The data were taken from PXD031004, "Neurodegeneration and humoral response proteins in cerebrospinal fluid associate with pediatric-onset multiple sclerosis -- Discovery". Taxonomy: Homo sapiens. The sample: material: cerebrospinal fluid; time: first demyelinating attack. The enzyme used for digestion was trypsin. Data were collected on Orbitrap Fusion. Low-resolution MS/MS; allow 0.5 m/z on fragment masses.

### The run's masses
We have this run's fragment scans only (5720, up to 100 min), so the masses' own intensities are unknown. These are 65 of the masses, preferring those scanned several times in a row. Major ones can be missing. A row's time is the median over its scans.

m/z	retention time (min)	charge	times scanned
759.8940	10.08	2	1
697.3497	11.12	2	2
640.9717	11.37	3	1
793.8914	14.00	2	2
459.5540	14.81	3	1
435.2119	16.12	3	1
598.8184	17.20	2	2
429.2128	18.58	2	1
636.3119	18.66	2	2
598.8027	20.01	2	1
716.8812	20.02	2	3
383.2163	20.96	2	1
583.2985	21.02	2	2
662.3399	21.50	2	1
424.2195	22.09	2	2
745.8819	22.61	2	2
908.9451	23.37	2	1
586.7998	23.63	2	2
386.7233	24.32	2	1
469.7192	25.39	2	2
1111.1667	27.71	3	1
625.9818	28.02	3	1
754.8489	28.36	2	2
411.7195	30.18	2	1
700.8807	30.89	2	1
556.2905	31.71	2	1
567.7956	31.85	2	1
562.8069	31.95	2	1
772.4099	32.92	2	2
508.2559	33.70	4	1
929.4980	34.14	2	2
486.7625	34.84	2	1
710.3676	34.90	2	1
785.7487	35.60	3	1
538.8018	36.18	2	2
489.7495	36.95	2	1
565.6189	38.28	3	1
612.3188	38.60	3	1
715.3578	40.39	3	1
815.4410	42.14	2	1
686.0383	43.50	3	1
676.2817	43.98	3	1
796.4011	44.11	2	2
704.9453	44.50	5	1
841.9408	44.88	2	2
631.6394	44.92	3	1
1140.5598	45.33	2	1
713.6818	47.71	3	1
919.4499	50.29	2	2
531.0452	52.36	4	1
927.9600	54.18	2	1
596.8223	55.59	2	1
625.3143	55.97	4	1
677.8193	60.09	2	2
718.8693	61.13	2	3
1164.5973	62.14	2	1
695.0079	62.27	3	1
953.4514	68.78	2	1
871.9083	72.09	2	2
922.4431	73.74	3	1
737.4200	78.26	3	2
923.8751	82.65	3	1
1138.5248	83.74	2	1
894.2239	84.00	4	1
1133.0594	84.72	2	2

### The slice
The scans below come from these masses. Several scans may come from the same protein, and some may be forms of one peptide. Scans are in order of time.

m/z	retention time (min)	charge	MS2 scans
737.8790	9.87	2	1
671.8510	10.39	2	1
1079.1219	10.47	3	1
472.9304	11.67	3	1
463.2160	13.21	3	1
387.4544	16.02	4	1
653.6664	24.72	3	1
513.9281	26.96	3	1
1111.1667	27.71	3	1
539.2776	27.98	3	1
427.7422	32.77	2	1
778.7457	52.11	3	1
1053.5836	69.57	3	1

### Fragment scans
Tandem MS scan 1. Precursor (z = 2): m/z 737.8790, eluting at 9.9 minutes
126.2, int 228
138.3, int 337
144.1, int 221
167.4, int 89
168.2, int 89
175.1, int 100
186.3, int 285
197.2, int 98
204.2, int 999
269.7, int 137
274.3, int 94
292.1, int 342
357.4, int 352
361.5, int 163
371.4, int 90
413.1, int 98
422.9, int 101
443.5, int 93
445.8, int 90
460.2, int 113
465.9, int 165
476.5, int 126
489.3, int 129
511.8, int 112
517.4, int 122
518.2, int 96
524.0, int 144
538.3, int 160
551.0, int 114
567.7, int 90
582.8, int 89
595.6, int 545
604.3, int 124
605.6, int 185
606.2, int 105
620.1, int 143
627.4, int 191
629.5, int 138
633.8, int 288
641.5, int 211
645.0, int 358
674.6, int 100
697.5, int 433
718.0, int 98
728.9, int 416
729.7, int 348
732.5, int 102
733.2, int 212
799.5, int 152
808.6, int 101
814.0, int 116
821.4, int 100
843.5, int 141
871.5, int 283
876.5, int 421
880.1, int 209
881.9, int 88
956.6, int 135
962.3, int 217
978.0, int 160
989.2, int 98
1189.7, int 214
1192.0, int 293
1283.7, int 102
Candidates, best first: {"ELNELGSKKDGER": "99%"}
From: Complement C2 (C2, P06681)
Matched peaks:
m/z 175.1: y1
m/z 361.5: y3
m/z 476.5: y4
m/z 604.3: y5
m/z 732.5: y6
m/z 876.5: y8
m/z 357.4: b3
m/z 871.5: b8
m/z 1283.7: b12-NH3
m/z 728.9: parent-H2O++

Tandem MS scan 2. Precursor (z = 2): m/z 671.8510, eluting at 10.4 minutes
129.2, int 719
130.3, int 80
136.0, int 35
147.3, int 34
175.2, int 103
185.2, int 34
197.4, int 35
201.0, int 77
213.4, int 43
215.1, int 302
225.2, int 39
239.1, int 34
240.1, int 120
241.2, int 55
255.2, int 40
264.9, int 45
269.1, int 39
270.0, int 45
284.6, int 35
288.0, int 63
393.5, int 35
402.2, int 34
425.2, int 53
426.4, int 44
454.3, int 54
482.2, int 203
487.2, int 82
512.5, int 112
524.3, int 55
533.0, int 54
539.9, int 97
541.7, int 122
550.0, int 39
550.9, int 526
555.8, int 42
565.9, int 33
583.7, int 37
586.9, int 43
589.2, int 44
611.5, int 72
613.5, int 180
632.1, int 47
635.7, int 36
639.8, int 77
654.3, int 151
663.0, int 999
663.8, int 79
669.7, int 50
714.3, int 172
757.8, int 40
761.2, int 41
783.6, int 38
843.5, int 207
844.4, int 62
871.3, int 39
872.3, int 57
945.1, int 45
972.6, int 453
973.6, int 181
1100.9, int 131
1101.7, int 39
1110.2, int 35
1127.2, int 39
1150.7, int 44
Candidates, best first: {"EIKEETTSHLR": "99%"}
From: a variant or close relative of Kininogen-1 (KNG1, P01042)
Matched peaks:
m/z 175.2: y1
m/z 425.2: y3
m/z 512.5: y4
m/z 613.5: y5
m/z 714.3: y6
m/z 843.5: y7
m/z 972.6: y8
m/z 487.2: y8++
m/z 1100.9: y9
m/z 550.9: y9++
m/z 225.2: b2-H2O
m/z 482.2: b4-H2O
m/z 611.5: b5-H2O
m/z 1150.7: b10-H2O
m/z 215.1: a2
m/z 663.0: parent-H2O++
m/z 844.4: y7 13C
m/z 973.6: y8 13C
m/z 1101.7: y9 13C

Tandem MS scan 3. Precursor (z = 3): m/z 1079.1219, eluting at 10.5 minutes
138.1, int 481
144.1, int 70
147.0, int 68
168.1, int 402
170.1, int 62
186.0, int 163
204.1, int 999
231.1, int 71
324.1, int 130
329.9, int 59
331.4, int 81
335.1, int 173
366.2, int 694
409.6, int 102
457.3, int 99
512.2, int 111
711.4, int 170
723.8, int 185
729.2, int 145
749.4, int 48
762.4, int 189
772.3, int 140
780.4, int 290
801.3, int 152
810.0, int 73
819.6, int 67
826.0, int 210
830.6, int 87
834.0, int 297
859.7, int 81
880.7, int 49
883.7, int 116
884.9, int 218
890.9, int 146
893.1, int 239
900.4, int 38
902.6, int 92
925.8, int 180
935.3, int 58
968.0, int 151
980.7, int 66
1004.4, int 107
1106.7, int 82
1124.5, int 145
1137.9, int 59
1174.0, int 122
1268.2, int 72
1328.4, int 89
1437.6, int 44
Candidates, best first: {"EYDNEGTVDYSETSSLADPC(+57.02)SPSPGASGSAGK": "55%"}
From: Zinc finger homeobox protein 3 (ZFHX3, Q15911), if the peptide is right
Matched peaks:
m/z 147.0: y1
m/z 204.1: y2
m/z 138.1: y3++
m/z 366.2: y9++
m/z 409.6: y10++
m/z 723.8: y16++
m/z 1106.7: y23++
m/z 512.2: b9++
m/z 1437.6: b28++
m/z 186.0: y2-H2O
m/z 801.3: y10-NH3

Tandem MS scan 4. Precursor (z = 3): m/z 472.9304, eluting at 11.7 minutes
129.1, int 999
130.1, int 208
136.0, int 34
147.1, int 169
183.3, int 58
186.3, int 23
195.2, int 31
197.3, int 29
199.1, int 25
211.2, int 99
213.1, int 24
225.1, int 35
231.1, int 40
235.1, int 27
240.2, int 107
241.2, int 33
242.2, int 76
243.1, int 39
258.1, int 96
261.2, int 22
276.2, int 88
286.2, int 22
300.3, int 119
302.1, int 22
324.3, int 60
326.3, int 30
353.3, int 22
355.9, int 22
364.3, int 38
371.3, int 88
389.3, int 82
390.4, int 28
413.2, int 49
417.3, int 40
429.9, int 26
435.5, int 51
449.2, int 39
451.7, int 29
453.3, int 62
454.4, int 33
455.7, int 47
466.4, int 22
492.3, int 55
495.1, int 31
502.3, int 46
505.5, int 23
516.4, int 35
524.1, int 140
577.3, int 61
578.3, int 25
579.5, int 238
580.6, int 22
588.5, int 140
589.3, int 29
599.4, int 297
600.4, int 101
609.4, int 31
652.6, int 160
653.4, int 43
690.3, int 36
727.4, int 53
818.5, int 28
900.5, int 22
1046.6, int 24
Candidates, best first: {"KELGTAGLYLHSK": "80%"}
From: Isoform 3 of Microtubule-associated protein 4 (MAP4, P27816-3), if the peptide is right
Matched peaks:
m/z 147.1: y1
m/z 258.1: b2
m/z 129.1: y1-H2O
m/z 466.4: y4-H2O
m/z 240.2: b2-H2O
m/z 371.3: b3 or y3
m/z 524.1: y10++ or b10++
m/z 136.0: imm(Y)

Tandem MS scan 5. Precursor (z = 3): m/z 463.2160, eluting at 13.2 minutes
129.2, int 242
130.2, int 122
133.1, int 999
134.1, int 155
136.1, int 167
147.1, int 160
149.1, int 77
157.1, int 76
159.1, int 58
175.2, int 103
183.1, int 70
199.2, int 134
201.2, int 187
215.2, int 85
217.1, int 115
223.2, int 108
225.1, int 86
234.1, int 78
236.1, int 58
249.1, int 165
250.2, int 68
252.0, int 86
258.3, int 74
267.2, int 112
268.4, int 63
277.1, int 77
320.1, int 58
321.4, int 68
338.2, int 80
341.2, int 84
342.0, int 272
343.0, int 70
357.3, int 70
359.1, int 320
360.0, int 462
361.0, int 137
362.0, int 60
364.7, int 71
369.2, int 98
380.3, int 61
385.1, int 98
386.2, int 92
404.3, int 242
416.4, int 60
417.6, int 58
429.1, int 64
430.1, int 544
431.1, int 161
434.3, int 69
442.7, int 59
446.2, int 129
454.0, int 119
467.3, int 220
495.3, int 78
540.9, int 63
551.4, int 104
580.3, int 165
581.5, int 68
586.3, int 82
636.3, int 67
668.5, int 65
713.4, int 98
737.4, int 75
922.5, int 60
Candidates, best first: {"ISHELDSASSEVN": "99%"}
From: Osteopontin (SPP1, P10451)
Matched peaks:
m/z 133.1: y1
m/z 201.2: b2
m/z 338.2: b3
m/z 467.3: b4
m/z 234.1: b4++
m/z 580.3: b5
m/z 215.2: y2-NH3
m/z 183.1: b2-H2O
m/z 320.1: b3-H2O
m/z 922.5: b9-H2O

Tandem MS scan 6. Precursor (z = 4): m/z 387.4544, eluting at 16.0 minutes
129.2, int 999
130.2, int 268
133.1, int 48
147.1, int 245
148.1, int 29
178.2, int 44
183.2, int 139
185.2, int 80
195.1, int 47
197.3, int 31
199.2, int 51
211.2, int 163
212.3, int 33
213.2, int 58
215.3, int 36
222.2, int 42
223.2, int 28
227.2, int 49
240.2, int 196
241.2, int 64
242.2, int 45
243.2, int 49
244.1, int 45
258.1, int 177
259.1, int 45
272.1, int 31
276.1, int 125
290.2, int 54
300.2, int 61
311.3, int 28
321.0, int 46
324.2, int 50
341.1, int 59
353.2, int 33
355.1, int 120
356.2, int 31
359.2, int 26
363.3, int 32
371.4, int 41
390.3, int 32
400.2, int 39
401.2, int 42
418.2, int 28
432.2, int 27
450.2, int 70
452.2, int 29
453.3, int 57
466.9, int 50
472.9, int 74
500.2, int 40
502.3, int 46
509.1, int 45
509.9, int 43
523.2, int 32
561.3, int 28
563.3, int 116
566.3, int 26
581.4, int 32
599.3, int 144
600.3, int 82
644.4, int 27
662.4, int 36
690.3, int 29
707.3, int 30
Candidates, best first: {"LKEC(+57.02)C(+57.02)EKPLLEK": "90%"}
From: Albumin (ALB, P02768)
Matched peaks:
m/z 147.1: y1
m/z 276.1: y2
m/z 502.3: y4
m/z 599.3: y5
m/z 129.2: y1-H2O
m/z 258.1: y2-H2O
m/z 355.1: y6-H2O++

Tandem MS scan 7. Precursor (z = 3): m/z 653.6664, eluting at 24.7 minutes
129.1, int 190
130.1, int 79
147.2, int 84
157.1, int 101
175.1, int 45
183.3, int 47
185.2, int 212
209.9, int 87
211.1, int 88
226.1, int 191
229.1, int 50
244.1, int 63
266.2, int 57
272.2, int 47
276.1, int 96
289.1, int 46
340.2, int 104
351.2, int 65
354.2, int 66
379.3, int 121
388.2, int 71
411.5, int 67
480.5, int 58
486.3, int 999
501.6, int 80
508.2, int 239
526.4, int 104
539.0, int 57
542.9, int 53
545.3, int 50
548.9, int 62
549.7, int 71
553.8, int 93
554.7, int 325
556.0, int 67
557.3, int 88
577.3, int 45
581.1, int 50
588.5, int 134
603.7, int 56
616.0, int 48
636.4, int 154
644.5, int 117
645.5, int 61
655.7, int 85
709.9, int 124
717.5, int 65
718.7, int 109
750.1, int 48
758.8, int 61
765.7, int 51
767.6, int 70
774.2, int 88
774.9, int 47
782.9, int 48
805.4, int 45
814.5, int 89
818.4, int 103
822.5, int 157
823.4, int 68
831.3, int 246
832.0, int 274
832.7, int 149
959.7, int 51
Candidates, best first: {"LAIPQQSDFHNNRYQK": "99%"}
From: Macrophage colony-stimulating factor 1 receptor (CSF1R, P07333)
Matched peaks:
m/z 147.2: y1
m/z 822.5: y6
m/z 553.8: y8++
m/z 718.7: y11++
m/z 782.9: y12++
m/z 831.3: y13++
m/z 554.7: y13+++
m/z 185.2: b2
m/z 508.2: b13+++
m/z 129.1: y1-H2O
m/z 577.3: y4-NH3
m/z 805.4: y6-NH3
m/z 709.9: y11-H2O++
m/z 157.1: a2
m/z 823.4: y6 13C

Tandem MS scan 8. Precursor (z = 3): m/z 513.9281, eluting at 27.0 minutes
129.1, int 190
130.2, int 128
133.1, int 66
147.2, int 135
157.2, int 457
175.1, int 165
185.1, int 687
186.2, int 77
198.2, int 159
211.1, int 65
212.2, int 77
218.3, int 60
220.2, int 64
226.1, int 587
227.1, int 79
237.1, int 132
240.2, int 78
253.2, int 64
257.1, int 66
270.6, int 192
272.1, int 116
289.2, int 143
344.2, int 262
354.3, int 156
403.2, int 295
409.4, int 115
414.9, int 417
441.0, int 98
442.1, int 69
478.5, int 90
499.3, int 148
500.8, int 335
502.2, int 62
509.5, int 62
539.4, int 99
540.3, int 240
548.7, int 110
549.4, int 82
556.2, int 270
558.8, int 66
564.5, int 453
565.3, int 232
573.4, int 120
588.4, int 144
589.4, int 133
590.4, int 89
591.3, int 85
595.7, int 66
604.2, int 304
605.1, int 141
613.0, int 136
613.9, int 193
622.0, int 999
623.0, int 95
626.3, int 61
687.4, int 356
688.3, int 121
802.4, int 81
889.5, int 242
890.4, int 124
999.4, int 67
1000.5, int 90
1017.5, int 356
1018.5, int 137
Compared with scan 7, this peptide measures about 419.21 Da lighter. Recurring here: scan 7's b2. Moved by the same mass, divided by the ion's charge: scan 7's y6 to 403.2 (y3 here), y8++ to 344.2 (y5++ here), y11++ to 509.5 (y8++ here), y12++ to 573.4 (y9++ here), y13++ to 622.0 (y10++ here).
Candidates, best first: {"LAIPQQSDFHNNR": "99%"}
From: Macrophage colony-stimulating factor 1 receptor (CSF1R, P07333)
Matched peaks:
m/z 175.1: y1
m/z 289.2: y2
m/z 403.2: y3
m/z 540.3: y4
m/z 270.6: y4++
m/z 687.4: y5
m/z 344.2: y5++
m/z 802.4: y6
m/z 889.5: y7
m/z 1017.5: y8
m/z 509.5: y8++
m/z 573.4: y9++
m/z 622.0: y10++
m/z 414.9: y10+++
m/z 185.1: b2
m/z 500.8: b9++
m/z 626.3: b11++
m/z 272.1: y2-NH3
m/z 999.4: y8-H2O
m/z 564.5: y9-H2O++
m/z 613.0: y10-H2O++
m/z 157.2: a2
m/z 1000.5: b9 or y8-NH3
m/z 688.3: y5 13C
m/z 890.4: y7 13C
m/z 1018.5: y8 13C

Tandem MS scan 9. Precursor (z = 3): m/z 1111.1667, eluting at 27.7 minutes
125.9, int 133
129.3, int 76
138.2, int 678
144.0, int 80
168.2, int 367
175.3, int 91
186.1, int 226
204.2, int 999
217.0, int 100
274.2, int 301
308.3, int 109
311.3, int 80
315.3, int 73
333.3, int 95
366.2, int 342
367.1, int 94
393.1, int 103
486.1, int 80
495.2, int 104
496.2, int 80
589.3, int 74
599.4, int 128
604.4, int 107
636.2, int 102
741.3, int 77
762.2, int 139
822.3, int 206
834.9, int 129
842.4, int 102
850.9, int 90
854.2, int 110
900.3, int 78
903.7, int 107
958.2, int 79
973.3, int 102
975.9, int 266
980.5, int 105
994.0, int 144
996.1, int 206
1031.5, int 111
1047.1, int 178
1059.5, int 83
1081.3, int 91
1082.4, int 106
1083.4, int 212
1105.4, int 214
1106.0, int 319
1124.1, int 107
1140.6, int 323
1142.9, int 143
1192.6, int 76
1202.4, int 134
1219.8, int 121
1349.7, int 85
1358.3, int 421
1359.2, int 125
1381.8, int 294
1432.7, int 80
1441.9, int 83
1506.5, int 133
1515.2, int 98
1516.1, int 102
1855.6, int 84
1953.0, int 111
Candidates, best first: {"SSQGGSLPSEEKGHPQEESEESNVSMASLGEK": "90%"}
From: Secretogranin-1 (CHGB, P05060)
Matched peaks:
m/z 333.3: y3
m/z 604.4: y6
m/z 822.3: y8
m/z 975.9: y18++
m/z 1358.3: y25++
m/z 1515.2: y29++
m/z 1082.4: y31+++
m/z 1059.5: b11
m/z 1381.8: b14
m/z 315.3: y3-H2O
m/z 1192.6: y22-H2O++
m/z 900.3: y25-NH3+++
m/z 486.1: b6-H2O
m/z 599.4: b7-H2O
m/z 589.3: a7
m/z 1031.5: a11

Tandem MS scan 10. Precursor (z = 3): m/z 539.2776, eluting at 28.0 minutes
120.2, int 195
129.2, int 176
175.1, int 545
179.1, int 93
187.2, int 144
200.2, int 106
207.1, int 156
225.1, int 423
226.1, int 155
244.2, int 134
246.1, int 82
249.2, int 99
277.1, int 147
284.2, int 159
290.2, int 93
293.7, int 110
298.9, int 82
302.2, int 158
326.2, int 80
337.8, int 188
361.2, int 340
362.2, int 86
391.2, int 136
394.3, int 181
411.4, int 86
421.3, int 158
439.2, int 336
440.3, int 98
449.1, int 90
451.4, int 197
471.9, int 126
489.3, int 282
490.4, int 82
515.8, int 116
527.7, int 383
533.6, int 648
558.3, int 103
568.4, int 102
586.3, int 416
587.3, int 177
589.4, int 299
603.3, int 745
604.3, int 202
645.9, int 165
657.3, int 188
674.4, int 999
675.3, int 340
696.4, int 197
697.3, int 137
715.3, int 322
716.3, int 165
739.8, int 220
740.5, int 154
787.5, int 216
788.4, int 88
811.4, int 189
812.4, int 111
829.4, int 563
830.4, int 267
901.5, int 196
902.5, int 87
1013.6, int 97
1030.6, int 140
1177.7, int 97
Candidates, best first: {"HSTIFENLANKADR": "99%"}
From: Serotransferrin (TF, P02787)
Matched peaks:
m/z 175.1: y1
m/z 290.2: y2
m/z 361.2: y3
m/z 489.3: y4
m/z 603.3: y5
m/z 302.2: y5++
m/z 674.4: y6
m/z 337.8: y6++
m/z 787.5: y7
m/z 394.3: y7++
m/z 901.5: y8
m/z 451.4: y8++
m/z 1030.6: y9
m/z 515.8: y9++
m/z 1177.7: y10
m/z 589.4: y10++
m/z 645.9: y11++
m/z 696.4: y12++
m/z 739.8: y13++
m/z 225.1: b2
m/z 326.2: b3
m/z 439.2: b4
m/z 586.3: b5
m/z 293.7: b5++
m/z 715.3: b6
m/z 829.4: b7
m/z 471.9: b8++
m/z 657.3: y6-NH3
m/z 207.1: b2-H2O
m/z 421.3: b4-H2O
m/z 568.4: b5-H2O
m/z 811.4: b7-H2O
m/z 558.3: a5
m/z 533.6: parent-H2O+++
m/z 120.2: imm(F)
m/z 362.2: y3 13C
m/z 440.3: b4 13C
m/z 490.4: y4 13C
m/z 587.3: b5 13C
m/z 604.3: y5 13C
m/z 675.3: y6 13C
m/z 716.3: b6 13C
m/z 788.4: y7 13C
m/z 812.4: b7-H2O 13C
m/z 830.4: b7 13C
m/z 902.5: y8 13C

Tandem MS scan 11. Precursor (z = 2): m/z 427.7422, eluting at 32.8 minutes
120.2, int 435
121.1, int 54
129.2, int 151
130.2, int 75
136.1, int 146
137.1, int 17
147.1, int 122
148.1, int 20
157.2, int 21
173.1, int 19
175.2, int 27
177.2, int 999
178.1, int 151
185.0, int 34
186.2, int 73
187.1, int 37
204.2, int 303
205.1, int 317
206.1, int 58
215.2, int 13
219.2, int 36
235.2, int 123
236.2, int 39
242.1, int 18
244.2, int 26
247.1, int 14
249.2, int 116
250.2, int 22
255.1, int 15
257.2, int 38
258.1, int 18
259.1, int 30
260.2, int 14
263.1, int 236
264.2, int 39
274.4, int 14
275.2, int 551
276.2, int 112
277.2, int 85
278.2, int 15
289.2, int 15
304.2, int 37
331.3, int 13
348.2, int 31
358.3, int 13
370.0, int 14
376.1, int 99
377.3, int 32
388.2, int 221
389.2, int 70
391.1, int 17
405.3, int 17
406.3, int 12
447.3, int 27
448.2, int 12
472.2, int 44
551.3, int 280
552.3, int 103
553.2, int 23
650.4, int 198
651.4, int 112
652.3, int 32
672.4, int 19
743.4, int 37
Candidates, best first: {"GFVYIAGK": "99%"}
From: Serotransferrin (TF, P02787)
Matched peaks:
m/z 147.1: y1
m/z 204.2: y2
m/z 275.2: y3
m/z 388.2: y4
m/z 551.3: y5
m/z 650.4: y6
m/z 205.1: b2
m/z 304.2: b3
m/z 129.2: y1-H2O
m/z 186.2: y2-H2O
m/z 257.2: y3-H2O
m/z 177.2: a2
m/z 120.2: imm(F)
m/z 136.1: imm(Y)
m/z 389.2: y4 13C
m/z 552.3: y5 13C

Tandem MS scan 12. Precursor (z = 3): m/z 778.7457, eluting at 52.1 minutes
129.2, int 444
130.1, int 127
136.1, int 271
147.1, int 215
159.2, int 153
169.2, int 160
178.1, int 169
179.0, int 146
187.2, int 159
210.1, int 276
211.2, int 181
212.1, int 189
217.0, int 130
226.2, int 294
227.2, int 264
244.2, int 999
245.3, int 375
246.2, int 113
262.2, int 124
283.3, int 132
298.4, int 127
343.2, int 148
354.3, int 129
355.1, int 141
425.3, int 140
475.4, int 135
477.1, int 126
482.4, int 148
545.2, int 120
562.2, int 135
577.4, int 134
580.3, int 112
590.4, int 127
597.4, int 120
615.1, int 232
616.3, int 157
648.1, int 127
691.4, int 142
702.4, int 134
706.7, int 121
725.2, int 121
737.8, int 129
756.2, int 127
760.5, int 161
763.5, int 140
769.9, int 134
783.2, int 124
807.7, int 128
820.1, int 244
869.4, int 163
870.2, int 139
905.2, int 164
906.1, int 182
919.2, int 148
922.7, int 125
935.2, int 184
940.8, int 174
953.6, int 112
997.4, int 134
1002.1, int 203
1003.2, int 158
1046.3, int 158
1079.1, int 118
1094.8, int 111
Candidates, best first: {"VGSPNAAVLWLWSSHNRVNAR": "99%"}
From: Sulfhydryl oxidase 1 (QSOX1, O00391)
Matched peaks:
m/z 953.6: y8
m/z 763.5: y12++
m/z 820.1: y13++
m/z 869.4: y14++
m/z 905.2: y15++
m/z 940.8: y16++
m/z 997.4: y17++
m/z 1046.3: y18++
m/z 244.2: b3
m/z 648.1: b12++
m/z 691.4: b13++
m/z 129.2: a2
m/z 580.3: b7-NH3 or y14+++
m/z 597.4: b7 or y5-H2O
m/z 159.2: imm(W)

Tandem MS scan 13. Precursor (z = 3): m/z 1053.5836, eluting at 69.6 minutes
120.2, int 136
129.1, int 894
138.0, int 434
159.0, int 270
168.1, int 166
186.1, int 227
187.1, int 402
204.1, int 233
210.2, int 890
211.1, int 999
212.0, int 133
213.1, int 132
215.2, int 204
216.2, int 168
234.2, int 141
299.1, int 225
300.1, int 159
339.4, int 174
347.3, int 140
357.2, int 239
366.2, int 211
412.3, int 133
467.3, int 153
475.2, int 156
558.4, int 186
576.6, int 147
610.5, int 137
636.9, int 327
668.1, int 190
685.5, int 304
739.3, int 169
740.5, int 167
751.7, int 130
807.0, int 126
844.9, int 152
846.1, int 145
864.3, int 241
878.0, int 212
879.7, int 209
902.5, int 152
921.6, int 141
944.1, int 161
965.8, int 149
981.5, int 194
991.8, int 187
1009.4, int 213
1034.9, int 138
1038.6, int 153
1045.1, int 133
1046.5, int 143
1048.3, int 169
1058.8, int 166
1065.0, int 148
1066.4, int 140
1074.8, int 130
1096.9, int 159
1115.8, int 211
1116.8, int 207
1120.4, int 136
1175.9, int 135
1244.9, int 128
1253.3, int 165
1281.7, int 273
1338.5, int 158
Candidates, best first: {"SVLGQLGITKVFSNGADLSGVTEEAPLKLSK": "90%"}
From: Alpha-1-antitrypsin (SERPINA1, P01009)
Matched peaks:
m/z 234.2: y2
m/z 347.3: y3
m/z 475.2: y4
m/z 685.5: y6
m/z 1115.8: y10
m/z 558.4: y10++
m/z 610.5: y18+++
m/z 1281.7: y25++
m/z 991.8: y29+++
m/z 187.1: b2
m/z 357.2: b4
m/z 751.7: b15++
m/z 844.9: b17++
m/z 129.1: y1-H2O
m/z 467.3: b5-H2O
m/z 159.0: a2
m/z 120.2: imm(F)

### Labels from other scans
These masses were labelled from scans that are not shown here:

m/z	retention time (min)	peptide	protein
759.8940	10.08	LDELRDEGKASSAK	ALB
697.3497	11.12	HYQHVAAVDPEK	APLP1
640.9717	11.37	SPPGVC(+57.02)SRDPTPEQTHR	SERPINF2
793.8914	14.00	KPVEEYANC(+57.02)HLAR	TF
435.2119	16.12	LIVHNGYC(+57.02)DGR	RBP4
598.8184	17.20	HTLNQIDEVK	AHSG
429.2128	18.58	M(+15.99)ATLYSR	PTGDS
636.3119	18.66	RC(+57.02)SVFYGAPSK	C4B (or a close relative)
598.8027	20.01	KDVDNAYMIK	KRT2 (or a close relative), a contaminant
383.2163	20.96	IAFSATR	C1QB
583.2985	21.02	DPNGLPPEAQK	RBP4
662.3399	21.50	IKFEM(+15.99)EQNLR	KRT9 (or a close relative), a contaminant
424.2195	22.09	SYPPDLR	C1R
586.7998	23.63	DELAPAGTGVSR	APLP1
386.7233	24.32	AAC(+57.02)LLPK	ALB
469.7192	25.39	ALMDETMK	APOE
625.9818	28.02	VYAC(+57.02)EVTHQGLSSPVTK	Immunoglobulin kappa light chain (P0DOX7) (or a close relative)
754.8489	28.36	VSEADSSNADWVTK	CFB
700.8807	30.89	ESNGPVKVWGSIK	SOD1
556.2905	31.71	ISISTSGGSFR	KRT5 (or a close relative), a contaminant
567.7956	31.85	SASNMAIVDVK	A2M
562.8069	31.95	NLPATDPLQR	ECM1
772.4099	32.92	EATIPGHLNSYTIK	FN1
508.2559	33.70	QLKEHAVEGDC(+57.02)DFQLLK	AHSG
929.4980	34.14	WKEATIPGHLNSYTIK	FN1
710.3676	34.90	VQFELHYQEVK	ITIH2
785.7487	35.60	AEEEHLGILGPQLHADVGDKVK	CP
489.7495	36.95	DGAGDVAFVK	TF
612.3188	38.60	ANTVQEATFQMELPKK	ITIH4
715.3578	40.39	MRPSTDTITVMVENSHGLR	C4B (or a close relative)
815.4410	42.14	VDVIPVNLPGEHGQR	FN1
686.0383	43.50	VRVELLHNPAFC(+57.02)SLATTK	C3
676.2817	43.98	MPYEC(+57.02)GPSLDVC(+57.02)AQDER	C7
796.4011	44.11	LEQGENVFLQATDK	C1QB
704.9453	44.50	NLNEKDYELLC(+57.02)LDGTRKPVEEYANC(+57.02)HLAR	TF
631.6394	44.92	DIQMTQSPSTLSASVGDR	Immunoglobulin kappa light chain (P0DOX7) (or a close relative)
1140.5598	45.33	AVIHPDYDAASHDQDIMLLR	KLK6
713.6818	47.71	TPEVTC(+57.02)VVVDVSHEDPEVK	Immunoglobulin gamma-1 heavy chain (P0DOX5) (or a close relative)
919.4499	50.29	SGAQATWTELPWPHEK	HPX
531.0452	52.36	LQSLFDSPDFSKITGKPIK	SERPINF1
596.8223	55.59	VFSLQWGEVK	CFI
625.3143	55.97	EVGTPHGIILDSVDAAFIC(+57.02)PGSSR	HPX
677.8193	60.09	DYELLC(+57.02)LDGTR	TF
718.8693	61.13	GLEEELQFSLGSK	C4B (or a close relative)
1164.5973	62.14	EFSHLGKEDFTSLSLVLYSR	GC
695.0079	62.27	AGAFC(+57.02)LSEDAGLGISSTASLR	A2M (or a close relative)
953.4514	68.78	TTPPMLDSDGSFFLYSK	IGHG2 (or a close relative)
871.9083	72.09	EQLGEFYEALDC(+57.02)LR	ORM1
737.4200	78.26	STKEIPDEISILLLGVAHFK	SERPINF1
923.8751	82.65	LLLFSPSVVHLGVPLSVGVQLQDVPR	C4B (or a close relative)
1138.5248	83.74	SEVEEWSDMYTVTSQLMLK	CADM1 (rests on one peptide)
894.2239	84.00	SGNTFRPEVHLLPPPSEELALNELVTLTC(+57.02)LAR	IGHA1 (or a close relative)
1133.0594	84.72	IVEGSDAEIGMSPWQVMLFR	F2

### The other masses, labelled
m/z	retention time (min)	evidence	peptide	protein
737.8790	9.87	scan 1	ELNELGSKKDGER	C2
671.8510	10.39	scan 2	EIKEETTSHLR	a variant or close relative of KNG1
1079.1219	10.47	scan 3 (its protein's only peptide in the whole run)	EYDNEGTVDYSETSSLADPC(+57.02)SPSPGASGSAGK (uncertain)	ZFHX3, if the peptide is right (rests on one peptide)
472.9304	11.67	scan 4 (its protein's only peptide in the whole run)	KELGTAGLYLHSK (uncertain)	MAP4, if the peptide is right (rests on one peptide)
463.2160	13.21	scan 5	ISHELDSASSEVN	SPP1
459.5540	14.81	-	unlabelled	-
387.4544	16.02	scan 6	LKEC(+57.02)C(+57.02)EKPLLEK	ALB
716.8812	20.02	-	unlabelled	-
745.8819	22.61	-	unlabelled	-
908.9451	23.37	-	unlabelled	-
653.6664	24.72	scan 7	LAIPQQSDFHNNRYQK	CSF1R
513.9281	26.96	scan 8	LAIPQQSDFHNNR	CSF1R
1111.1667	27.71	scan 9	SSQGGSLPSEEKGHPQEESEESNVSMASLGEK	CHGB
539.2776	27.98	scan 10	HSTIFENLANKADR	TF
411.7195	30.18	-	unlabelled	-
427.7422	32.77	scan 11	GFVYIAGK	TF
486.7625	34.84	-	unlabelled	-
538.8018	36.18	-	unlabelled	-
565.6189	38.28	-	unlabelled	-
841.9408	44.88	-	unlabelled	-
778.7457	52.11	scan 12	VGSPNAAVLWLWSSHNRVNAR	QSOX1
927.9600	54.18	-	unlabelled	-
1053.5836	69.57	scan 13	SVLGQLGITKVFSNGADLSGVTEEAPLKLSK	SERPINA1
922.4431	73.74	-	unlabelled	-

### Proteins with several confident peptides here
- Scans 7 and 8: 2 peptides of Macrophage colony-stimulating factor 1 receptor (CSF1R, P07333). These scans cover residues 244-259 of its 972 residues.
- Scans 10 and 11: 2 peptides of Serotransferrin (TF, P02787). These scans cover residues 226-239 and 413-420 of its 698 residues.